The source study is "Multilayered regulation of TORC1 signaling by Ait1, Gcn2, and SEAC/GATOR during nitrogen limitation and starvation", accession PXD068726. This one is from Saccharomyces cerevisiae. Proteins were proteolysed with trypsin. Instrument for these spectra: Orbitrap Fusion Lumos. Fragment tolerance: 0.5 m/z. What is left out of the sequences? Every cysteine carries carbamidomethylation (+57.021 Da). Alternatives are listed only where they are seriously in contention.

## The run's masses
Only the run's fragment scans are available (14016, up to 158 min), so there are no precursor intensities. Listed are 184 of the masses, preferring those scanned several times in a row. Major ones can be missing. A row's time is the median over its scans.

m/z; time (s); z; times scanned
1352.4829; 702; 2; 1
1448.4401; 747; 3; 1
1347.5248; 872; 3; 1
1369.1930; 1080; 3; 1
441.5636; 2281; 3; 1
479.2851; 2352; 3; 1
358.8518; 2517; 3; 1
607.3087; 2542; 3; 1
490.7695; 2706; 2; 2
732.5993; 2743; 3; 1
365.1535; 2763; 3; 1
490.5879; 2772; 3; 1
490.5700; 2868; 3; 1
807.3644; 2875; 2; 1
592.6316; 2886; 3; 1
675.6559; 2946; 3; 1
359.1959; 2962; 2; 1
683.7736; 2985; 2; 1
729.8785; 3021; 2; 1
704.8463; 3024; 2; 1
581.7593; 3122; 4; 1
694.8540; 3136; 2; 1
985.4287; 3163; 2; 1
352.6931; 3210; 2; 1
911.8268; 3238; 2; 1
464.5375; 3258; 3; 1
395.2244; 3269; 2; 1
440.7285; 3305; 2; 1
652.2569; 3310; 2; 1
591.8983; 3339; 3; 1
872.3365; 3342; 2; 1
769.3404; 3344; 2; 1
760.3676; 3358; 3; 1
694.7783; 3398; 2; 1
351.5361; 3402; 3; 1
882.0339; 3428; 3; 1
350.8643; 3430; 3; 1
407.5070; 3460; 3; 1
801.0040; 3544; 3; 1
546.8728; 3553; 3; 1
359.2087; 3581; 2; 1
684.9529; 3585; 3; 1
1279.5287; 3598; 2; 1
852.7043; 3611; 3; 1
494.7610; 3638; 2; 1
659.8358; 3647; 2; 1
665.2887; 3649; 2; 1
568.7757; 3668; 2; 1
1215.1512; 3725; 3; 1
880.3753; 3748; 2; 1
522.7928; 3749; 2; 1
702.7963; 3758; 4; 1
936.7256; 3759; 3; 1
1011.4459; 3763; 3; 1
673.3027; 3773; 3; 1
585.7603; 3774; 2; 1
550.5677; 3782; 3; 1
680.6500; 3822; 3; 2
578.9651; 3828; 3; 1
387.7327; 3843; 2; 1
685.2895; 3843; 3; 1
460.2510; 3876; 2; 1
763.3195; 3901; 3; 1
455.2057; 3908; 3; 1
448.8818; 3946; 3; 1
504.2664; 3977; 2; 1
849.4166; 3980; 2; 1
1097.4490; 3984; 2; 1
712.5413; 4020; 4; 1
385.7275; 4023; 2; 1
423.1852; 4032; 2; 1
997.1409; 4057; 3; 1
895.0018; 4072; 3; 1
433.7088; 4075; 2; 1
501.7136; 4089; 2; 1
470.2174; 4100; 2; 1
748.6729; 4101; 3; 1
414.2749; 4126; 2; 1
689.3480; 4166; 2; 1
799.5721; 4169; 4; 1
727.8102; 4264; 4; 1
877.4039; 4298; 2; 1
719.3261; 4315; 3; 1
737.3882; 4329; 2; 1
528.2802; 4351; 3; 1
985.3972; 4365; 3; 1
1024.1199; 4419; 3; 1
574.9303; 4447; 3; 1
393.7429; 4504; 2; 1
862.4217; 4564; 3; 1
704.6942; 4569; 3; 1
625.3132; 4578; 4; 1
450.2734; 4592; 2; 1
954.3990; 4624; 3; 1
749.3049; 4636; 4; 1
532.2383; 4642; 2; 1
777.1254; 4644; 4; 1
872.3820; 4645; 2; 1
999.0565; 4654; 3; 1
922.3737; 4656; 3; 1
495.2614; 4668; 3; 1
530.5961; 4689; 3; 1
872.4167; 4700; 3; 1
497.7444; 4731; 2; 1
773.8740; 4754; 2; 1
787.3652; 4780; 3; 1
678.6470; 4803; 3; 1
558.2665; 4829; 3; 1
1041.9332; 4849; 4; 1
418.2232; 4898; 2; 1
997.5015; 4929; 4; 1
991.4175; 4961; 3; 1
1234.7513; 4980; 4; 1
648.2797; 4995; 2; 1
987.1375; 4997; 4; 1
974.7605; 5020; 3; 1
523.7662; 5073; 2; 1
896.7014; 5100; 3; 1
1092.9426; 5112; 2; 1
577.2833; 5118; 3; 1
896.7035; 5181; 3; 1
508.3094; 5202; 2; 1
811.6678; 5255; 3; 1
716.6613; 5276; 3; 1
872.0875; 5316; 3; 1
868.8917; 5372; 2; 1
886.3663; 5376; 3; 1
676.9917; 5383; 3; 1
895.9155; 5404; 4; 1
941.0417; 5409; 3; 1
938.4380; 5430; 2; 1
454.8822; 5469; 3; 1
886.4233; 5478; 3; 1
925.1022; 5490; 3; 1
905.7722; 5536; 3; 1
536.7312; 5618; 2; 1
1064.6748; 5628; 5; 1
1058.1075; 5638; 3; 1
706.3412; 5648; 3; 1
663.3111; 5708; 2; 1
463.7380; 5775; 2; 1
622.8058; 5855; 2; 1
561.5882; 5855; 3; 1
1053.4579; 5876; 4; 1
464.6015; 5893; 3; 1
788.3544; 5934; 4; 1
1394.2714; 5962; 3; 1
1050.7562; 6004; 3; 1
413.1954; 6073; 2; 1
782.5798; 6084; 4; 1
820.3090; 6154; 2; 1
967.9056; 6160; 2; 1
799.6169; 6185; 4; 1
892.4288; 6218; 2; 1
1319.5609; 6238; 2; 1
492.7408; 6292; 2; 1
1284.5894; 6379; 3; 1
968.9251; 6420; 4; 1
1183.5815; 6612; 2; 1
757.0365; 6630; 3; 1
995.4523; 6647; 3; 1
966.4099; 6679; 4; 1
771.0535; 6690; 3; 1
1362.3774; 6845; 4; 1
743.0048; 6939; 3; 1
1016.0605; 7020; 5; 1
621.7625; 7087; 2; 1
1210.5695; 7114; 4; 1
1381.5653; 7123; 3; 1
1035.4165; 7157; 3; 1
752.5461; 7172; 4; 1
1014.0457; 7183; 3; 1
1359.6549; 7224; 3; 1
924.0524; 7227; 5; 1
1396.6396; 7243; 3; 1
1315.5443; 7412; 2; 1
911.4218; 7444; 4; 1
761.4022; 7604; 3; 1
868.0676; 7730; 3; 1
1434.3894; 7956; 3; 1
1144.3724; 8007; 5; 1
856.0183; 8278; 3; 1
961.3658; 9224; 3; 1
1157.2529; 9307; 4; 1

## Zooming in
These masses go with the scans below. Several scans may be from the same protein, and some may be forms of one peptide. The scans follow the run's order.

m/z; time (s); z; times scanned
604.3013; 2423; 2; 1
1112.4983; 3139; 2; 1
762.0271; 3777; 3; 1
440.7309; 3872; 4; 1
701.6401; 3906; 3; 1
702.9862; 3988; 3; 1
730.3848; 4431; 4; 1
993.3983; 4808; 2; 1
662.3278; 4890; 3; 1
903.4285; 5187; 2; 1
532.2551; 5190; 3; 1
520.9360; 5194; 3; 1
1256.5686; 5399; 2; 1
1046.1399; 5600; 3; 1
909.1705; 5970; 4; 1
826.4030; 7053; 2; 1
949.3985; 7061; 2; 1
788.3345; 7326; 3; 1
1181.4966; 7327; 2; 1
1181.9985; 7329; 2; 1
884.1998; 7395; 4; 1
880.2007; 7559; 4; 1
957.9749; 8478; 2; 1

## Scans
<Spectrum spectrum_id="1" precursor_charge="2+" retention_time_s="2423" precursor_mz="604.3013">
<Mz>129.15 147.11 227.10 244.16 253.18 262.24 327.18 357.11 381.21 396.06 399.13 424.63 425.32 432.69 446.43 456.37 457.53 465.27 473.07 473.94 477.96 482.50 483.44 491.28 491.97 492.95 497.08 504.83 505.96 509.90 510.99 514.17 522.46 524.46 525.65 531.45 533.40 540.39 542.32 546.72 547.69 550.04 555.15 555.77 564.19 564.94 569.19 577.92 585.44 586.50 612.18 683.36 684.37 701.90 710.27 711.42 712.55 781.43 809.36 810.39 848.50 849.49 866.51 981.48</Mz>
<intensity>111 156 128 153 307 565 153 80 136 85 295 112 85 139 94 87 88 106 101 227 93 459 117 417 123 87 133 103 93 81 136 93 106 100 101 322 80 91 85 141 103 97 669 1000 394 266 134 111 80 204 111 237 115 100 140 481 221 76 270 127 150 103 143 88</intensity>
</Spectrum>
What it could be: {"SRT(+79.97)LTAVHDK": "80%", "S(+79.97)RTLTAVHDK": "10%", "SRTLT(+79.97)AVHDK": "5%"}
The fragments leave the site open.
Protein: Small ribosomal subunit protein eS7A (RPS7A, P26786) (or a close relative)
Peak assignments, assuming the first:
- y(1), 147.11
- b(2)-NH3, 227.10
- b(2), 244.16
- y(2), 262.24
- b(3)-H3PO4, 327.18
- y(3)-H2O, 381.21
- y(3), 399.13
- b(9)-H3PO4^2 or y(8)^2, 482.50
- b(9)^2, 531.45
- parent-H3PO4^2, 555.77
- y(5), 569.19
- b(6), 710.27
- b(7)-H3PO4, 711.42
- b(7)-H3PO4 13C, 712.55
- a(7), 781.43
- b(7), 809.36
- b(7) 13C, 810.39
- b(8)-H3PO4, 848.50
- b(8)-H3PO4 13C, 849.49
- y(8)-H3PO4, 866.51

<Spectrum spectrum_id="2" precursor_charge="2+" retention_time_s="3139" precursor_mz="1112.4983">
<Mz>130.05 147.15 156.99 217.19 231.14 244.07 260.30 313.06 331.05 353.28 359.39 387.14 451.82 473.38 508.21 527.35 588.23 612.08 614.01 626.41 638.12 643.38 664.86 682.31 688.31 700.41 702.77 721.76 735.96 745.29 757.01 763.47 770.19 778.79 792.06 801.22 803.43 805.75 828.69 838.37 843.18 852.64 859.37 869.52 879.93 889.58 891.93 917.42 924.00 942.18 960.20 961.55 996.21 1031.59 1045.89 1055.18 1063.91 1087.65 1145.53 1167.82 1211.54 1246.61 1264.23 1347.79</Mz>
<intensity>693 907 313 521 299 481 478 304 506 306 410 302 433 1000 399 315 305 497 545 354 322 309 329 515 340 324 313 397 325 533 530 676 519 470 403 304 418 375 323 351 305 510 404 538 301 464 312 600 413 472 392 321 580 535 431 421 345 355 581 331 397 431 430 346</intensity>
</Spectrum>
What it could be: {"SSSENSGNNTTNNNNTDNVIK": "99%"}
Protein: Suppressor of mar1-1 protein (SUM1, P46676)
Peak assignments:
- y(1) or a(2), 147.15
- y(2), 260.30
- y(3), 359.39
- y(4), 473.38
- b(8)-H2O, 745.29
- b(8), 763.47
- y(7), 803.43
- b(9)-H2O, 859.37
- y(8) or y(17)^2, 917.42
- y(9), 1031.59
- y(10), 1145.53
- y(11), 1246.61
- y(12), 1347.79

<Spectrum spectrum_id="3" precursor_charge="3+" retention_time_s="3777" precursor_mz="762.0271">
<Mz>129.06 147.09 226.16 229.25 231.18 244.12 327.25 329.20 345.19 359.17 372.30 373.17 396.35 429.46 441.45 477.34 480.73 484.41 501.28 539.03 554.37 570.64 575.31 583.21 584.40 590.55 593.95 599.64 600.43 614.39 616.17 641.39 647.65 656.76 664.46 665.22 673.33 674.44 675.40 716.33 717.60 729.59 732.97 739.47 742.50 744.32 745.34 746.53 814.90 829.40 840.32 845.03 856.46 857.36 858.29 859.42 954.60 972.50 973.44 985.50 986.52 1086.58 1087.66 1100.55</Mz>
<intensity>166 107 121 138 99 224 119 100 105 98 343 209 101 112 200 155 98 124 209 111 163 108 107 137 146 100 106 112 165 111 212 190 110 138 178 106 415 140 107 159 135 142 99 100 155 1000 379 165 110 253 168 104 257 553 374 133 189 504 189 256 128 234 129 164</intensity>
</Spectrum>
What it could be: {"RTAGDDGALDQTENTSIS(+79.97)PKK": "98%"}
Protein: Suppressor of mar1-1 protein (SUM1, P46676)
Peak assignments:
- y(1), 147.09
- b(3), 329.20
- y(3), 372.30
- b(9)^2, 429.46
- b(5), 501.28
- y(5)-H3PO4, 554.37
- y(6)-H3PO4, 641.39
- y(11)^2 or b(13)-H2O^2, 656.76
- b(7), 673.33
- b(7) 13C, 674.44
- a(8), 716.33
- parent-H3PO4^3, 729.59
- y(6), 739.47
- y(7)-H3PO4, 742.50
- b(8), 744.32
- b(8) 13C, 745.34
- a(9), 829.40
- y(7) or b(9)-NH3, 840.32
- y(8)-H3PO4, 856.46
- b(9), 857.36
- b(9) 13C, 858.29
- y(8), 954.60
- b(10), 972.50
- b(10) 13C, 973.44
- y(9)-H3PO4, 985.50
- y(9)-H3PO4 13C, 986.52
- y(10)-H3PO4, 1086.58
- y(10)-H3PO4 13C, 1087.66
- b(11), 1100.55

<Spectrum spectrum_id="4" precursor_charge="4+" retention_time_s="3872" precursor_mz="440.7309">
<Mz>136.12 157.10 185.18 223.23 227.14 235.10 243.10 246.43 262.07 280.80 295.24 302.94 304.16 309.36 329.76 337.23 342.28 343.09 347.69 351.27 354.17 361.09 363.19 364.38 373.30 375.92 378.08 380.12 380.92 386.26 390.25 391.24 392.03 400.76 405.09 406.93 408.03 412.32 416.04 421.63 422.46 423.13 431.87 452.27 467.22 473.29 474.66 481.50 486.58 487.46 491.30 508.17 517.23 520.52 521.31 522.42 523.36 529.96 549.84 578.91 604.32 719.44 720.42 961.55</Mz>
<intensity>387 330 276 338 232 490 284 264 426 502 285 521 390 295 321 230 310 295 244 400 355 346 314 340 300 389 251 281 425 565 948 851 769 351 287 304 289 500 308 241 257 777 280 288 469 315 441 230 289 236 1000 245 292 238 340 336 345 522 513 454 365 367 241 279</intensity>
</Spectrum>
What it could be: {"LAGRS(+79.97)PHLEDLTSRK": "99%"}
Protein: Down-regulator of invasive growth 2 (DIG2, Q03373)
Peak assignments:
- a(2), 157.10
- b(2), 185.18
- y(4)^2, 246.43
- b(7)-H3PO4^2, 351.27
- y(3), 390.25
- y(8)^2, 481.50
- b(13)^3, 486.58
- y(4), 491.30
- b(9)^2, 521.31
- b(10)-H3PO4^2, 529.96
- y(9)^2, 549.84
- b(10)^2, 578.91
- y(5), 604.32
- y(6), 719.44
- y(8), 961.55

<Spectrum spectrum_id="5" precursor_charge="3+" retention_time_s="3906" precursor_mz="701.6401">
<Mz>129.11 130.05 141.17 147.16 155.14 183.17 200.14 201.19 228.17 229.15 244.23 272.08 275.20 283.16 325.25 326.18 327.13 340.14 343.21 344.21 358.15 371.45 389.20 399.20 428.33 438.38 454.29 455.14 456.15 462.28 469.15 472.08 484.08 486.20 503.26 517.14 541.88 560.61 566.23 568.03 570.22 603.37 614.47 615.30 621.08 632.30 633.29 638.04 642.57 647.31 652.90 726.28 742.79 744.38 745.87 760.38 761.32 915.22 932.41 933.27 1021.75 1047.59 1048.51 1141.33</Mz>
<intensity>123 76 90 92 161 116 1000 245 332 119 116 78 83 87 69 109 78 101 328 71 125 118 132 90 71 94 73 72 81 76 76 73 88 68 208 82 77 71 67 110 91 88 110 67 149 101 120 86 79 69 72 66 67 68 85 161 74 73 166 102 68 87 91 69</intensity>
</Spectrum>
What it could be: {"NIDIEGNGNEDGDQENNQK": "99%"}
Protein: Protein CASP (COY1, P34237)
Peak assignments:
- y(1)-H2O, 129.11
- y(1), 147.16
- a(2), 200.14
- b(2), 228.17
- y(2), 275.20
- b(3)-H2O, 325.25
- b(3)-NH3, 326.18
- b(3), 343.21
- y(3), 389.20
- a(4), 428.33
- b(4), 456.15
- y(4)-NH3, 486.20
- y(4), 503.26
- y(5), 632.30
- y(6), 760.38
- y(6) 13C, 761.32
- y(8), 932.41
- y(8) 13C, 933.27
- y(9), 1047.59

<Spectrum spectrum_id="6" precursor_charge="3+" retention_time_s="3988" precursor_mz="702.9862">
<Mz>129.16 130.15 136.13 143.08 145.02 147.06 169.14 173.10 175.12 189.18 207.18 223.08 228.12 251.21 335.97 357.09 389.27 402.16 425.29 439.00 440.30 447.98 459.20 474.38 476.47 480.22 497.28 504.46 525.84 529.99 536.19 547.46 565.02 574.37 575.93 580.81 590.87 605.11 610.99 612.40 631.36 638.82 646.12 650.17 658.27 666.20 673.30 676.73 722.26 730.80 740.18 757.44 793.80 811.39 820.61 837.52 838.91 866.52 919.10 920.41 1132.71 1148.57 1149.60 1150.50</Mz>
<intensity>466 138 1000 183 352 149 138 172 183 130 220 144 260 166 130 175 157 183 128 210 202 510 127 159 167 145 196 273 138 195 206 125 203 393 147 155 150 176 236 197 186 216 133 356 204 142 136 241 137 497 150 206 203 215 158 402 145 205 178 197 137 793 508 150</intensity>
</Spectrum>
What it could be: {"TAYSGS(+79.97)PSKPGNNNSYLNR": "80%", "TAYSGSPS(+79.97)KPGNNNSYLNR": "10%"}
The fragments leave the site open.
Protein: Ras GTPase-activating-like protein IQG1 (IQG1, Q12280)
Peak assignments, assuming the first:
- Y immonium, 136.13
- a(2), 145.02
- b(2), 173.10
- y(1), 175.12
- b(3), 335.97
- y(3), 402.16
- b(5) or b(9)^2, 480.22
- y(11)^2, 638.82
- y(13)^2, 730.80
- y(16)-H3PO4^2, 837.52
- y(17)-H3PO4^2, 919.10
- y(10), 1148.57
- y(10) 13C, 1149.60

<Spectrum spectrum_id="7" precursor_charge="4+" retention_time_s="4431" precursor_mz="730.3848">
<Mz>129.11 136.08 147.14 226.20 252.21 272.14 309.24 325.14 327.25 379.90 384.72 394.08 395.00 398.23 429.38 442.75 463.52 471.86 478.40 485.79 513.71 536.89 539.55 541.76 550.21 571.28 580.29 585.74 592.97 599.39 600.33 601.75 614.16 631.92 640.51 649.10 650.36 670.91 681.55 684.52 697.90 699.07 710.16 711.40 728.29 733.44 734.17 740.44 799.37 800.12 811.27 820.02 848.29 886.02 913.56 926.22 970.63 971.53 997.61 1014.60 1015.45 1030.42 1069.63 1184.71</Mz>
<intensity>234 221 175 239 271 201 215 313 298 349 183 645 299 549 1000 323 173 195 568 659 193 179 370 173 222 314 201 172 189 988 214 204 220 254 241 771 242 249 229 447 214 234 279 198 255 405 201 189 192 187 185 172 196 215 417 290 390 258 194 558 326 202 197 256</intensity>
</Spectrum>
What it could be: {"S(+79.97)PRQPTHAIPTQAPATGITNAEPQVKK": "95%"}
Protein: General transcriptional corepressor CYC8 (CYC8, P14922)
Peak assignments:
- y(1)-H2O, 129.11
- y(1), 147.14
- b(4)-H3PO4^2, 226.20
- b(6)-H3PO4^2, 325.14
- b(7)-H3PO4^2, 394.08
- b(8)-H3PO4^2, 429.38
- b(7)^2, 442.75
- b(8)^2, 478.40
- y(11)^2, 592.97
- y(5), 599.39
- y(5) 13C, 600.33
- b(12)-H3PO4^2, 649.10
- b(13)-H3PO4^2, 684.52
- b(12)^2, 697.90
- y(6), 728.29
- b(13)^2, 733.44
- y(7), 799.37
- y(8), 913.56
- y(18)^2, 926.22
- b(9)-H3PO4, 970.63
- b(9)-H3PO4 13C, 971.53
- y(9)-NH3, 997.61
- y(9), 1014.60
- y(9) 13C, 1015.45
- y(11), 1184.71

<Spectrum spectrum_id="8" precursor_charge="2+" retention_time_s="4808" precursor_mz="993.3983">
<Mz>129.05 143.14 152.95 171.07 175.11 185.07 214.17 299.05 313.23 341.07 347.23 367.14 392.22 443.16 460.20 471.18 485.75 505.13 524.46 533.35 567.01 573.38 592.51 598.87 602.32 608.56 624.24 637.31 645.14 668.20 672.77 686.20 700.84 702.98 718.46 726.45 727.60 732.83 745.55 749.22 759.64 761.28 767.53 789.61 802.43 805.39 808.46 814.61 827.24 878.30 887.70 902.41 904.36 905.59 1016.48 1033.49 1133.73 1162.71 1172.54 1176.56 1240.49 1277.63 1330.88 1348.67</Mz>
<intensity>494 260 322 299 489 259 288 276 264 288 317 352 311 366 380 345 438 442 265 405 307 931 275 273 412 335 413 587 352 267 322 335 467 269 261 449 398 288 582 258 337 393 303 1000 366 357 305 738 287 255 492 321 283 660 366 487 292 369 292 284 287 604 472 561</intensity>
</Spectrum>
What it could be: {"AGLNDS(+79.97)ADEEDTDINGNR": "99%"}
Protein: Mitochondrial distribution and morphology protein 36 (MDM36, Q06820)
Peak assignments:
- b(2), 129.05
- y(1), 175.11
- a(3), 214.17
- y(4), 460.20
- b(5), 471.18
- y(5), 573.38
- b(8)-H3PO4, 726.45
- y(7), 789.61
- y(8), 904.36
- y(9), 1033.49
- y(10), 1162.71
- y(11), 1277.63
- y(12), 1348.67

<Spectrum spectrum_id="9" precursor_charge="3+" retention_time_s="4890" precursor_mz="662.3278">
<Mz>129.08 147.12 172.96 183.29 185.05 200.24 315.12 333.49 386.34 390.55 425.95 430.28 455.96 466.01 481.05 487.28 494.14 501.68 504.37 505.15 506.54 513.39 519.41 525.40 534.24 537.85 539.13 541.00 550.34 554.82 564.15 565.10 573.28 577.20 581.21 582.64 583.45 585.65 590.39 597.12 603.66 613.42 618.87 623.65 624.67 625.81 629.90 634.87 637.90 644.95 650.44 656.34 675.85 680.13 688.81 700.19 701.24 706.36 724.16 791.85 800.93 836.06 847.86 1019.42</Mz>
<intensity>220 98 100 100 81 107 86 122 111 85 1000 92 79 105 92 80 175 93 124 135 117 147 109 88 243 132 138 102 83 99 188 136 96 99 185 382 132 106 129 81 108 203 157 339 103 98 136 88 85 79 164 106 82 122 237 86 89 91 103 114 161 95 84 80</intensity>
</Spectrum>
What it could be: {"ESASHET(+79.97)PTDLRPVIPR": "80%", "ESAS(+79.97)HETPTDLRPVIPR": "10%"}
The fragments leave the site open.
Protein: Protein EAP1 (EAP1, P36041)
Peak assignments, assuming the first:
- y(7)^2, 425.95
- b(5)-H2O, 494.14
- b(10)-H3PO4^2, 519.41
- y(5), 581.21
- y(10)^2, 582.64
- y(11)-H3PO4^2, 623.65
- parent-H3PO4^3, 629.90
- b(14)^2, 800.93
- y(15)-H3PO4^2, 836.06

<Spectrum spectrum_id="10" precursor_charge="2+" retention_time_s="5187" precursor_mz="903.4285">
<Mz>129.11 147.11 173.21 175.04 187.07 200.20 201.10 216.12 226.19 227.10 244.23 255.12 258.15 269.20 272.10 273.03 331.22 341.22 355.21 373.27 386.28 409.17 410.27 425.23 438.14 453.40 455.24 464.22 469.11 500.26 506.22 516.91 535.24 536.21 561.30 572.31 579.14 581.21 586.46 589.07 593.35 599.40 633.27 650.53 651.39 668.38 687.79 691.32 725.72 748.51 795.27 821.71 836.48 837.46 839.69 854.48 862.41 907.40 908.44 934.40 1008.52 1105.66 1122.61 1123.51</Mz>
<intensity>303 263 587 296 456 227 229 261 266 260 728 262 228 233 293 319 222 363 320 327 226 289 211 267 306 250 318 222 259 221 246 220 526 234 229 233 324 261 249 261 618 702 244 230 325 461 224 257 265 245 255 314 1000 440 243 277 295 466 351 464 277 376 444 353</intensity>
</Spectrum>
What it could be: {"SLGTNINTAPAS(+79.97)PEEPK": "99%"}
Protein: Ras GTPase-activating-like protein IQG1 (IQG1, Q12280)
Peak assignments:
- y(1)-H2O, 129.11
- y(1), 147.11
- a(2), 173.21
- b(2), 201.10
- y(2)-H2O, 226.19
- y(2), 244.23
- b(3), 258.15
- a(4), 331.22
- b(4)-H2O, 341.22
- y(3), 373.27
- b(5)-H2O, 455.24
- b(6), 586.46
- y(5), 599.40
- y(6)-H3PO4, 668.38
- y(8)-H3PO4, 836.48
- y(8), 934.40
- y(10)-H3PO4, 1008.52
- y(11)-H3PO4, 1122.61
- y(11)-H3PO4 13C, 1123.51

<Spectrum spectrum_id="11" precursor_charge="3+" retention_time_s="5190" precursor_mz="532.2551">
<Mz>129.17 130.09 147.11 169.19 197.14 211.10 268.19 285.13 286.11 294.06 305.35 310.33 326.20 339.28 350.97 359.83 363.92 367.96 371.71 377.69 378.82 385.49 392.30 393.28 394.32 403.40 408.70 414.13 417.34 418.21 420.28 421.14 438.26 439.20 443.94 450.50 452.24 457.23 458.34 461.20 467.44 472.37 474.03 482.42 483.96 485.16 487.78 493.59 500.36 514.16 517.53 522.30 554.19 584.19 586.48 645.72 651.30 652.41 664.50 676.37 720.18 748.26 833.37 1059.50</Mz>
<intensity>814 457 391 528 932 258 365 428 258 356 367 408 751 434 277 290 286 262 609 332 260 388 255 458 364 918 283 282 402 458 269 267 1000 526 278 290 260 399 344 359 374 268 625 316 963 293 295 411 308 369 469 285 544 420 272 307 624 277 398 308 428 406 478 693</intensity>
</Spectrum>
What it could be: {"KPVLPELS(+79.97)PCCSK": "99%"}
Protein: Vacuolar cation-chloride cotransporter 1 (VHC1, P38329)
Peak assignments:
- y(1)-H2O, 129.17
- y(1), 147.11
- b(5)^2, 268.19
- b(4)-H2O, 420.28
- b(4), 438.26
- b(9)-H3PO4^2, 472.37
- y(4), 554.19
- y(5), 651.30
- y(5) 13C, 652.41
- b(6), 664.50

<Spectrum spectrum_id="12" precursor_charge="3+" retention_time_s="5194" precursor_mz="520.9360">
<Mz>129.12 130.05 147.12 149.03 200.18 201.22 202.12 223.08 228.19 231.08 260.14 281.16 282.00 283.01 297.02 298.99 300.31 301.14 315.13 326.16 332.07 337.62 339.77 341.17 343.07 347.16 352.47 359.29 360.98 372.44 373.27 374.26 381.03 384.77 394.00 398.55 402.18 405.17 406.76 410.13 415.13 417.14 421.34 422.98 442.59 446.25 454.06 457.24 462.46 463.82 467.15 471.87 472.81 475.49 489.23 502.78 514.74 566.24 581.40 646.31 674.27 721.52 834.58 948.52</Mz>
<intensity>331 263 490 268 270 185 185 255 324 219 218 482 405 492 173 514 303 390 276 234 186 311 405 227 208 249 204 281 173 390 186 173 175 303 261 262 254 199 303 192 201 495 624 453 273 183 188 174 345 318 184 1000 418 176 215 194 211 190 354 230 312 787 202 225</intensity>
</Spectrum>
What it could be: {"INSSLNIAS(+79.97)PSHLK": "95%"}
Protein: Ras GTPase-activating-like protein IQG1 (IQG1, Q12280)
Peak assignments:
- y(1)-H2O, 129.12
- y(1), 147.12
- a(2), 200.18
- b(2), 228.19
- y(2), 260.14
- b(3), 315.13
- b(4), 402.18
- y(7)^2, 410.13
- y(5), 581.40
- y(8)-H3PO4, 834.58
- y(9)-H3PO4, 948.52

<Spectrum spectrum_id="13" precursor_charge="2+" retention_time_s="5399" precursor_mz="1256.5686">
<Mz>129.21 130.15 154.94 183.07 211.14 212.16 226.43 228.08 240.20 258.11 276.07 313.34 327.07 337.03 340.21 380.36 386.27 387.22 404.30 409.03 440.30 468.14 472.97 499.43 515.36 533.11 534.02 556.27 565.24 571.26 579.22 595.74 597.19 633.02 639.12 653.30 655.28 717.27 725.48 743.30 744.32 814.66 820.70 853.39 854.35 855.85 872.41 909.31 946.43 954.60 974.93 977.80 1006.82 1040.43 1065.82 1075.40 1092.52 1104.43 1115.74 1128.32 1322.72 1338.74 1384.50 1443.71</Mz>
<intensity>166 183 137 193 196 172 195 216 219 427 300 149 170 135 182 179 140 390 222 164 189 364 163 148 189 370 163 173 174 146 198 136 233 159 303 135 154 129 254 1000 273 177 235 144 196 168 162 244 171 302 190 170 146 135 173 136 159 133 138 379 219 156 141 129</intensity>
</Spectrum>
What it could be: {"SAS(+79.97)ISGISDHQQEGYQPLEQEK selected as M+1": "40%", "S(+79.97)ASISGISDHQQEGYQPLEQEK selected as M+1": "30%", "SASIS(+79.97)GISDHQQEGYQPLEQEK selected as M+1": "10%"}
The fragments leave the site open.
Protein: Suppressor of mar1-1 protein (SUM1, P46676)
Peak assignments, assuming the first:
- b(3)-H3PO4, 228.08
- y(2)-H2O, 258.11
- y(2), 276.07
- y(3), 404.30
- y(4), 533.11
- y(4) 13C, 534.02
- b(6)-H2O, 565.24
- b(12)-H3PO4^2, 597.19
- y(6), 743.30
- y(6) 13C, 744.32
- y(7)-H2O, 853.39
- y(7)-NH3, 854.35
- y(20)-H3PO4^2, 1128.32
- b(13)-H3PO4, 1322.72

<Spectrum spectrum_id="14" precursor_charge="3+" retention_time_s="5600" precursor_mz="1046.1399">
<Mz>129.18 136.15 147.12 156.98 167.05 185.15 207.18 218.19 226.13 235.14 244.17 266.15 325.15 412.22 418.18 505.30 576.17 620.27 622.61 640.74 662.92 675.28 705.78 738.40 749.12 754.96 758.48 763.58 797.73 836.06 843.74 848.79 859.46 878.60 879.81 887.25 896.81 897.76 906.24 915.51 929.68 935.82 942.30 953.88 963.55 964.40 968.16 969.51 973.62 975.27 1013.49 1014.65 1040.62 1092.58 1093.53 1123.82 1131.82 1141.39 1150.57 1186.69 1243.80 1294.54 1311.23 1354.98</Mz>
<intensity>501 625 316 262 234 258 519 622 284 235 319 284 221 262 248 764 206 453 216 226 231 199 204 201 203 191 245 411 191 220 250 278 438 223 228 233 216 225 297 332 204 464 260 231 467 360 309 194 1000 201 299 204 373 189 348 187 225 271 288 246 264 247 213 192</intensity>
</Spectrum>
What it could be: {"YAPSVQLNHT(+79.97)PRDAEDLGDVEEDSAEAK": "65%", "YAPS(+79.97)VQLNHTPRDAEDLGDVEEDSAEAK": "25%"}
The fragments leave the site open.
Protein: Histone deacetylase RPD3 (RPD3, P32561)
Peak assignments, assuming the first:
- y(1)-H2O, 129.18
- Y immonium, 136.15
- y(1), 147.12
- a(2), 207.18
- y(2), 218.19
- b(2), 235.14
- y(4), 418.18
- y(5), 505.30
- y(6), 620.27
- y(7), 749.12
- y(25)^3 or y(26)-H3PO4^3, 935.82
- y(18)^2, 973.62
- parent-H3PO4^3, 1013.49
- y(10), 1092.58
- b(10)-H3PO4, 1093.53
- b(24)-H3PO4^2, 1311.23

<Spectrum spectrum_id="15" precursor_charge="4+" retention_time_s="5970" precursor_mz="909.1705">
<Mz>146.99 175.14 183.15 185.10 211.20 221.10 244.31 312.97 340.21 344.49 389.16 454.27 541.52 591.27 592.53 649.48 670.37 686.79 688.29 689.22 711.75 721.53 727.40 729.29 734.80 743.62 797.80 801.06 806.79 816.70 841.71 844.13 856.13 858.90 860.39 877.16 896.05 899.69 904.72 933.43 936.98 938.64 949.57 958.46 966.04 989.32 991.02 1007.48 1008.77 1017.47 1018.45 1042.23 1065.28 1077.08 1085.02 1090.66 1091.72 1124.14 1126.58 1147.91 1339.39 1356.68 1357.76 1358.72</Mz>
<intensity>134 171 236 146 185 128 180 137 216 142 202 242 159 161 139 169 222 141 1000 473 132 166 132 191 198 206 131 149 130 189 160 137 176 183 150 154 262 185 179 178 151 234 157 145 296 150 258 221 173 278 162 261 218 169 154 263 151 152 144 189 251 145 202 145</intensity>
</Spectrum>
What it could be: {"ENAEYERKT(+79.97)PGDEETTTFVPLENSQPSDTIR": "70%", "ENAEY(+79.97)ERKTPGDEETTTFVPLENSQPSDTIR": "10%"}
The fragments leave the site open.
Protein: Suppressor of mar1-1 protein (SUM1, P46676), if the peptide is right
Peak assignments, assuming the first:
- y(1), 175.14
- y(3), 389.16
- y(5), 591.27
- b(12)-H3PO4^2, 686.79
- y(6), 688.29
- y(6) 13C, 689.22
- parent-H2O^4, 904.72
- b(16)^2, 966.04
- b(17)-H2O^2, 1007.48
- y(9), 1017.47
- y(9) 13C, 1018.45
- b(19)-H3PO4^2, 1090.66
- y(12), 1356.68

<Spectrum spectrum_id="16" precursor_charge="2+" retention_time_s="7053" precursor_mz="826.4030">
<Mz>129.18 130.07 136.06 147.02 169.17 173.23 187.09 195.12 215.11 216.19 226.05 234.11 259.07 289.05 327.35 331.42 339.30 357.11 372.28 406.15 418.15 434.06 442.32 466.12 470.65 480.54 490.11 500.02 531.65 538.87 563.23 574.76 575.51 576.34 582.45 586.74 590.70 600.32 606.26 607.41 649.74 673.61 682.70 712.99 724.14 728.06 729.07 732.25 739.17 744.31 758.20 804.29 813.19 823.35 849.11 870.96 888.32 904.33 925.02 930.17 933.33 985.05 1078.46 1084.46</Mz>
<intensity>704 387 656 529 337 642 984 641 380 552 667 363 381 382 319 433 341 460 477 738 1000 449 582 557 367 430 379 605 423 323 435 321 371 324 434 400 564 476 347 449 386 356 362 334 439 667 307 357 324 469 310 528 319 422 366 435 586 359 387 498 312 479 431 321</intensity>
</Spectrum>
What it could be: {"TIES(+79.97)GPVEELVSPSK": "95%"}
Protein: Uncharacterized protein IRC8 (IRC8, P47046)
Peak assignments:
- y(1), 147.02
- a(2), 187.09
- b(2), 215.11
- y(2), 234.11
- y(4), 418.15
- y(8), 888.32
- y(10), 1084.46

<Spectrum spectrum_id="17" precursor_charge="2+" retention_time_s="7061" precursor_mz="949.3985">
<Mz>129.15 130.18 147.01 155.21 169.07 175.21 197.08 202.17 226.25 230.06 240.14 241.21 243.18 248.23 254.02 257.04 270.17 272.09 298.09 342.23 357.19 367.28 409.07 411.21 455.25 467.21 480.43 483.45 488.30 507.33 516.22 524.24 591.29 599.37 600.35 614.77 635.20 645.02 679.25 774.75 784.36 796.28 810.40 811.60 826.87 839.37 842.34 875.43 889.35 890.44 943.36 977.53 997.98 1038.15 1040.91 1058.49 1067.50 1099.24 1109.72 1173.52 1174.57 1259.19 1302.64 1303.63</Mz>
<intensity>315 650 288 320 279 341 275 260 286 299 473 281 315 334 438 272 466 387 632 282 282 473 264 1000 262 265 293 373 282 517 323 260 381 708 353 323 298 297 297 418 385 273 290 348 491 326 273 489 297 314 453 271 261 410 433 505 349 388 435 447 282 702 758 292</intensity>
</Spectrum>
What it could be: {"IS(+79.97)SDIEDDFEQQYTK": "55%", "ISS(+79.97)DIEDDFEQQYTK": "40%"}
The fragments leave the site open.
Protein: Uncharacterized protein IRC8 (IRC8, P47046)
Peak assignments, assuming the first:
- y(1)-H2O, 129.15
- y(1), 147.01
- y(2)-H2O, 230.06
- y(2), 248.23
- b(3)-H3PO4, 270.17
- y(3), 411.21
- a(4), 455.25
- y(6), 796.28
- y(7), 943.36
- y(8), 1058.49
- y(9), 1173.52
- y(9) 13C, 1174.57
- y(10), 1302.64
- y(10) 13C, 1303.63

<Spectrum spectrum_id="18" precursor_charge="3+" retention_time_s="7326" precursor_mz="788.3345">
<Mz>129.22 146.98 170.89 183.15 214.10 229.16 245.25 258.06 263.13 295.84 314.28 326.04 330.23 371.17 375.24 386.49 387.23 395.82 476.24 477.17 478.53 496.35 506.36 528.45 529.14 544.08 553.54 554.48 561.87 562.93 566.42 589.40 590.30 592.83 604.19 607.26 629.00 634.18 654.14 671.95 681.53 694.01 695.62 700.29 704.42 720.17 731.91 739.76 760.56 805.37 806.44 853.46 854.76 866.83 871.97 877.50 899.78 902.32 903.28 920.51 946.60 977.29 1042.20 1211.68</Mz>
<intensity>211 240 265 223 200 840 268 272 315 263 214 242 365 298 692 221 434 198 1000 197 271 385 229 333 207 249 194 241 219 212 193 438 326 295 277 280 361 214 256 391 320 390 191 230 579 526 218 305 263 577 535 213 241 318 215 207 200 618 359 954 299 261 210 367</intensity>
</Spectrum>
What it could be: {"IDTPCES(+79.97)EDSDLDTDLTSIR selected as M+1": "40%", "IDTPCESEDS(+79.97)DLDTDLTSIR selected as M+1": "40%", "IDT(+79.97)PCESEDSDLDTDLTSIR selected as M+1": "5%"}
The fragments leave the site open.
Protein: Vacuolar cation-chloride cotransporter 1 (VHC1, P38329)
Peak assignments, assuming the first:
- b(2), 229.16
- b(3), 330.23
- y(3), 375.24
- y(4), 476.24
- y(4) 13C, 477.17
- y(5), 589.40
- y(6), 704.42
- y(7), 805.37
- y(8), 920.51

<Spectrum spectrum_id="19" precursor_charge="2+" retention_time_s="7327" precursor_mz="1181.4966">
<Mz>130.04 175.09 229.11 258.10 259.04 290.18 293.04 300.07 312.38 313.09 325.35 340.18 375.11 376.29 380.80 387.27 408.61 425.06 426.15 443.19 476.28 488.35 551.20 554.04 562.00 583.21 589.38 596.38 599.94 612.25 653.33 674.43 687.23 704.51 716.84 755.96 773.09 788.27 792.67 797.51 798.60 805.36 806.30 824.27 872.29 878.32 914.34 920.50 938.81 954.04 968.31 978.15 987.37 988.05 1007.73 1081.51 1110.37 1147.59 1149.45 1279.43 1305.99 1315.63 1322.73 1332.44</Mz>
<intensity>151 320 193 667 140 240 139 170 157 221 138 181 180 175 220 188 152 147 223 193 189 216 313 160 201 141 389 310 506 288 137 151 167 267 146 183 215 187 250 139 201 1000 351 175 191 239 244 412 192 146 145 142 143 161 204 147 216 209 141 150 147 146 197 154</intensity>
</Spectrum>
What it could be: {"IDTPCESEDS(+79.97)DLDTDLTSIR": "80%", "IDTPCES(+79.97)EDSDLDTDLTSIR": "10%", "IDT(+79.97)PCESEDSDLDTDLTSIR": "5%"}
The fragments leave the site open.
Protein: Vacuolar cation-chloride cotransporter 1 (VHC1, P38329)
Peak assignments, assuming the first:
- y(1), 175.09
- b(2), 229.11
- y(3), 375.11
- y(4), 476.28
- y(5), 589.38
- y(6), 704.51
- y(7), 805.36
- y(7) 13C, 806.30
- b(8)-H2O, 914.34
- y(8), 920.50
- y(11), 1315.63

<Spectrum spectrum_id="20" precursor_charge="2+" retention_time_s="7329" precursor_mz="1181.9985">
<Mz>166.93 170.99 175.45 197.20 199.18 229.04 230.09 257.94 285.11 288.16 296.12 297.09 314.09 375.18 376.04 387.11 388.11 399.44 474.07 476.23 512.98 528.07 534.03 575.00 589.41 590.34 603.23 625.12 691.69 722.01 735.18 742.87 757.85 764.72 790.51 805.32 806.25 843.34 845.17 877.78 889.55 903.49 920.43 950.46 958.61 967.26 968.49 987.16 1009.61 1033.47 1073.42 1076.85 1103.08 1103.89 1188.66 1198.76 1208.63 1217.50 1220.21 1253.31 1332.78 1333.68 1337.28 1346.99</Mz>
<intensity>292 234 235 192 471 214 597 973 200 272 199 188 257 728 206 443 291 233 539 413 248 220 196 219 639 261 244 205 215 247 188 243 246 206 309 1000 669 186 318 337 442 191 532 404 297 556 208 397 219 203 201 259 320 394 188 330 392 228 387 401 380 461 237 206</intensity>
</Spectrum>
What it could be: {"IDTPCESEDS(+79.97)DLDTDLTSIR selected as M+1": "65%", "IDT(+79.97)PCESEDSDLDTDLTSIR selected as M+1": "25%", "IDTPCES(+79.97)EDSDLDTDLTSIR selected as M+1": "10%"}
The fragments leave the site open.
Protein: Vacuolar cation-chloride cotransporter 1 (VHC1, P38329)
Peak assignments, assuming the first:
- b(2), 229.04
- y(2), 288.16
- y(3), 375.18
- y(3) 13C, 376.04
- y(4), 476.23
- y(10)^2, 575.00
- y(5), 589.41
- y(5) 13C, 590.34
- y(7), 805.32
- y(7) 13C, 806.25
- y(8)-NH3, 903.49
- y(8), 920.43
- y(9), 1033.47
- y(11)-H3PO4, 1217.50

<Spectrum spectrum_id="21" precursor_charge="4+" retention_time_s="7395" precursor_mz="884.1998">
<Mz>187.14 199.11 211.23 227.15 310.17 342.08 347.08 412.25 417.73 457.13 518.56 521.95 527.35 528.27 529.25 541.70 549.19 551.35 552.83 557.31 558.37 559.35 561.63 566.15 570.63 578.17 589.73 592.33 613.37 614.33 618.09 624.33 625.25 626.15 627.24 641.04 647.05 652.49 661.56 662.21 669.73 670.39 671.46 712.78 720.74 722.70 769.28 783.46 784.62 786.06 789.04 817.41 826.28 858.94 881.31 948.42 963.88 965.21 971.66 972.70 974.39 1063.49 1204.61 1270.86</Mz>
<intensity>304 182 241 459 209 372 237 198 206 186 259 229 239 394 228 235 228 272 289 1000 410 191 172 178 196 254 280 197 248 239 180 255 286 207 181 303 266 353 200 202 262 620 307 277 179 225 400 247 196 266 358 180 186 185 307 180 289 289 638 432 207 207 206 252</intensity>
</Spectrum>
What it could be: {"TSHKM(+15.99)S(+79.97)PTSSIIGIPEDGELSGNQSTILPIVTK": "50%", "T(+79.97)SHKM(+15.99)SPTSSIIGIPEDGELSGNQSTILPIVTK": "15%", "TS(+79.97)HKM(+15.99)SPTSSIIGIPEDGELSGNQSTILPIVTK": "10%", "TSHKM(+15.99)SPTS(+79.97)SIIGIPEDGELSGNQSTILPIVTK": "5%"}
The fragments leave the site open.
Protein: Protein CASP (COY1, P34237), if the peptide is right
Peak assignments, assuming the first:
- y(3), 347.08
- b(10)-H3PO4^2, 521.95
- b(9)^2, 527.35
- y(5), 557.31
- y(5) 13C, 558.37
- b(10)^2, 570.63
- b(11)-H3PO4^2, 578.17
- y(6), 670.39
- y(6) 13C, 671.46
- b(14)^2, 769.28
- y(7), 783.46
- b(15)^2, 817.41
- b(8)-H2O, 948.42
- y(9), 971.66
- y(9) 13C, 972.70
- y(12), 1270.86

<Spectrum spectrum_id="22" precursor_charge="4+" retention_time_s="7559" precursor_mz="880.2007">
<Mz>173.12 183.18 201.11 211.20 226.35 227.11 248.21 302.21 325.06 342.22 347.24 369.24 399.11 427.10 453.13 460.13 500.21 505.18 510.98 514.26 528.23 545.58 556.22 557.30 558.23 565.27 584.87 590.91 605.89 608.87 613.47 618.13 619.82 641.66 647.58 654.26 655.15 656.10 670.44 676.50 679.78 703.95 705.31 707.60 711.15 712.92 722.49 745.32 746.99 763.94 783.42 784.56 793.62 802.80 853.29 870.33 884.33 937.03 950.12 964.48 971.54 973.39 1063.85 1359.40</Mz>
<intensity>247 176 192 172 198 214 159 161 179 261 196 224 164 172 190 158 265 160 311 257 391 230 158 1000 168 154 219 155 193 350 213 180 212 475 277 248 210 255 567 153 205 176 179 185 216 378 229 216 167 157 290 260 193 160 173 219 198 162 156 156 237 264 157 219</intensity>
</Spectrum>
What it could be: {"TSHKMS(+79.97)PTSSIIGIPEDGELSGNQSTILPIVTK": "40%", "T(+79.97)SHKMSPTSSIIGIPEDGELSGNQSTILPIVTK": "10%", "TSHKMSPTSS(+79.97)IIGIPEDGELSGNQSTILPIVTK": "10%", "TSHKMSPTS(+79.97)SIIGIPEDGELSGNQSTILPIVTK": "10%"}
The fragments leave the site open.
Protein: Protein CASP (COY1, P34237), if the peptide is right
Peak assignments, assuming the first:
- y(2), 248.21
- y(3), 347.24
- y(4), 460.13
- y(5), 557.30
- y(5) 13C, 558.23
- b(6)-H3PO4, 654.26
- y(6), 670.44
- y(7), 783.42
- y(8), 884.33
- y(9), 971.54

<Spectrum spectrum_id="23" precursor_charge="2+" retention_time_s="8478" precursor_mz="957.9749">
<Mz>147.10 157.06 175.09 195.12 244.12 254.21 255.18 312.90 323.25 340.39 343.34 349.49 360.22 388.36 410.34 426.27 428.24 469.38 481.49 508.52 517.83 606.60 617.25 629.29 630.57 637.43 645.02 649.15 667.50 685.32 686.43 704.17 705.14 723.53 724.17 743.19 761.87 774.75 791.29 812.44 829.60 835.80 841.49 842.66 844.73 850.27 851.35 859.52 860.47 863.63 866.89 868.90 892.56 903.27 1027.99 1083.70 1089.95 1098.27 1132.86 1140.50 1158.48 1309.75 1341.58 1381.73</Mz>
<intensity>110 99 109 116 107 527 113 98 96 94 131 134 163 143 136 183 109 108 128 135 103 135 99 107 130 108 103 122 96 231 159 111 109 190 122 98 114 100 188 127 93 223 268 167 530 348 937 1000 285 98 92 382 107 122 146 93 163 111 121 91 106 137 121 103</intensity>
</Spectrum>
What it could be: no confident match

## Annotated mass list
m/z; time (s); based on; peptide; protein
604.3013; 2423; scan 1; SRT(+79.97)LTAVHDK (site uncertain); RPS7A (or a close relative)
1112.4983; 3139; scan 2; SSSENSGNNTTNNNNTDNVIK; SUM1
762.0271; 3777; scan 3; RTAGDDGALDQTENTSIS(+79.97)PKK; SUM1
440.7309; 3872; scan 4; LAGRS(+79.97)PHLEDLTSRK; DIG2
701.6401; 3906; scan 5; NIDIEGNGNEDGDQENNQK; COY1
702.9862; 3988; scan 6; TAYSGS(+79.97)PSKPGNNNSYLNR (site uncertain); IQG1
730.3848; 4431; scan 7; S(+79.97)PRQPTHAIPTQAPATGITNAEPQVKK; CYC8
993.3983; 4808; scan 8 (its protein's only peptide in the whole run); AGLNDS(+79.97)ADEEDTDINGNR; MDM36 (rests on one peptide)
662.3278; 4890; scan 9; ESASHET(+79.97)PTDLRPVIPR (site uncertain); EAP1
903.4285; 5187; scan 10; SLGTNINTAPAS(+79.97)PEEPK; IQG1
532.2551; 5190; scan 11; KPVLPELS(+79.97)PCCSK; VHC1
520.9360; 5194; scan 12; INSSLNIAS(+79.97)PSHLK; IQG1
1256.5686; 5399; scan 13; SAS(+79.97)ISGISDHQQEGYQPLEQEK selected as M+1 (site uncertain); SUM1
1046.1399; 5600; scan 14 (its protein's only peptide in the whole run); YAPSVQLNHT(+79.97)PRDAEDLGDVEEDSAEAK (site uncertain); RPD3 (rests on one peptide)
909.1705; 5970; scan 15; ENAEYERKT(+79.97)PGDEETTTFVPLENSQPSDTIR (uncertain); SUM1, if the peptide is right
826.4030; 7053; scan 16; TIES(+79.97)GPVEELVSPSK; IRC8
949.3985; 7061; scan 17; IS(+79.97)SDIEDDFEQQYTK (site uncertain); IRC8
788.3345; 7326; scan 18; IDTPCES(+79.97)EDSDLDTDLTSIR selected as M+1 (site uncertain); VHC1
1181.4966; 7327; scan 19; IDTPCESEDS(+79.97)DLDTDLTSIR (site uncertain); VHC1
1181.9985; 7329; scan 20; IDTPCESEDS(+79.97)DLDTDLTSIR selected as M+1 (site uncertain); VHC1
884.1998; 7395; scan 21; TSHKM(+15.99)S(+79.97)PTSSIIGIPEDGELSGNQSTILPIVTK (only a guess); COY1, if the peptide is right
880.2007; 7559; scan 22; TSHKMS(+79.97)PTSSIIGIPEDGELSGNQSTILPIVTK (only a guess); COY1, if the peptide is right
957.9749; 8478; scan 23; unlabelled; -

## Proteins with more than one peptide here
- Scans 2, 3 and 13: 3 peptides of Suppressor of mar1-1 protein (SUM1, P46676). These scans cover residues 453-473, 621-642 and 721-741 of its 1062 residues. Scan 15 may belong here too.
- Scans 6, 10 and 12: 3 peptides of Ras GTPase-activating-like protein IQG1 (IQG1, Q12280). These scans cover residues 2-20, 41-54 and 257-273 of its 1495 residues.
- Scans 11, 18, 19 and 20: 2 peptides of Vacuolar cation-chloride cotransporter 1 (VHC1, P38329). These scans cover residues 909-928 and 1021-1033 of its 1120 residues.
- Scans 16 and 17: 2 peptides of Uncharacterized protein IRC8 (IRC8, P47046). These scans cover residues 431-445 and 808-822 of its 822 residues.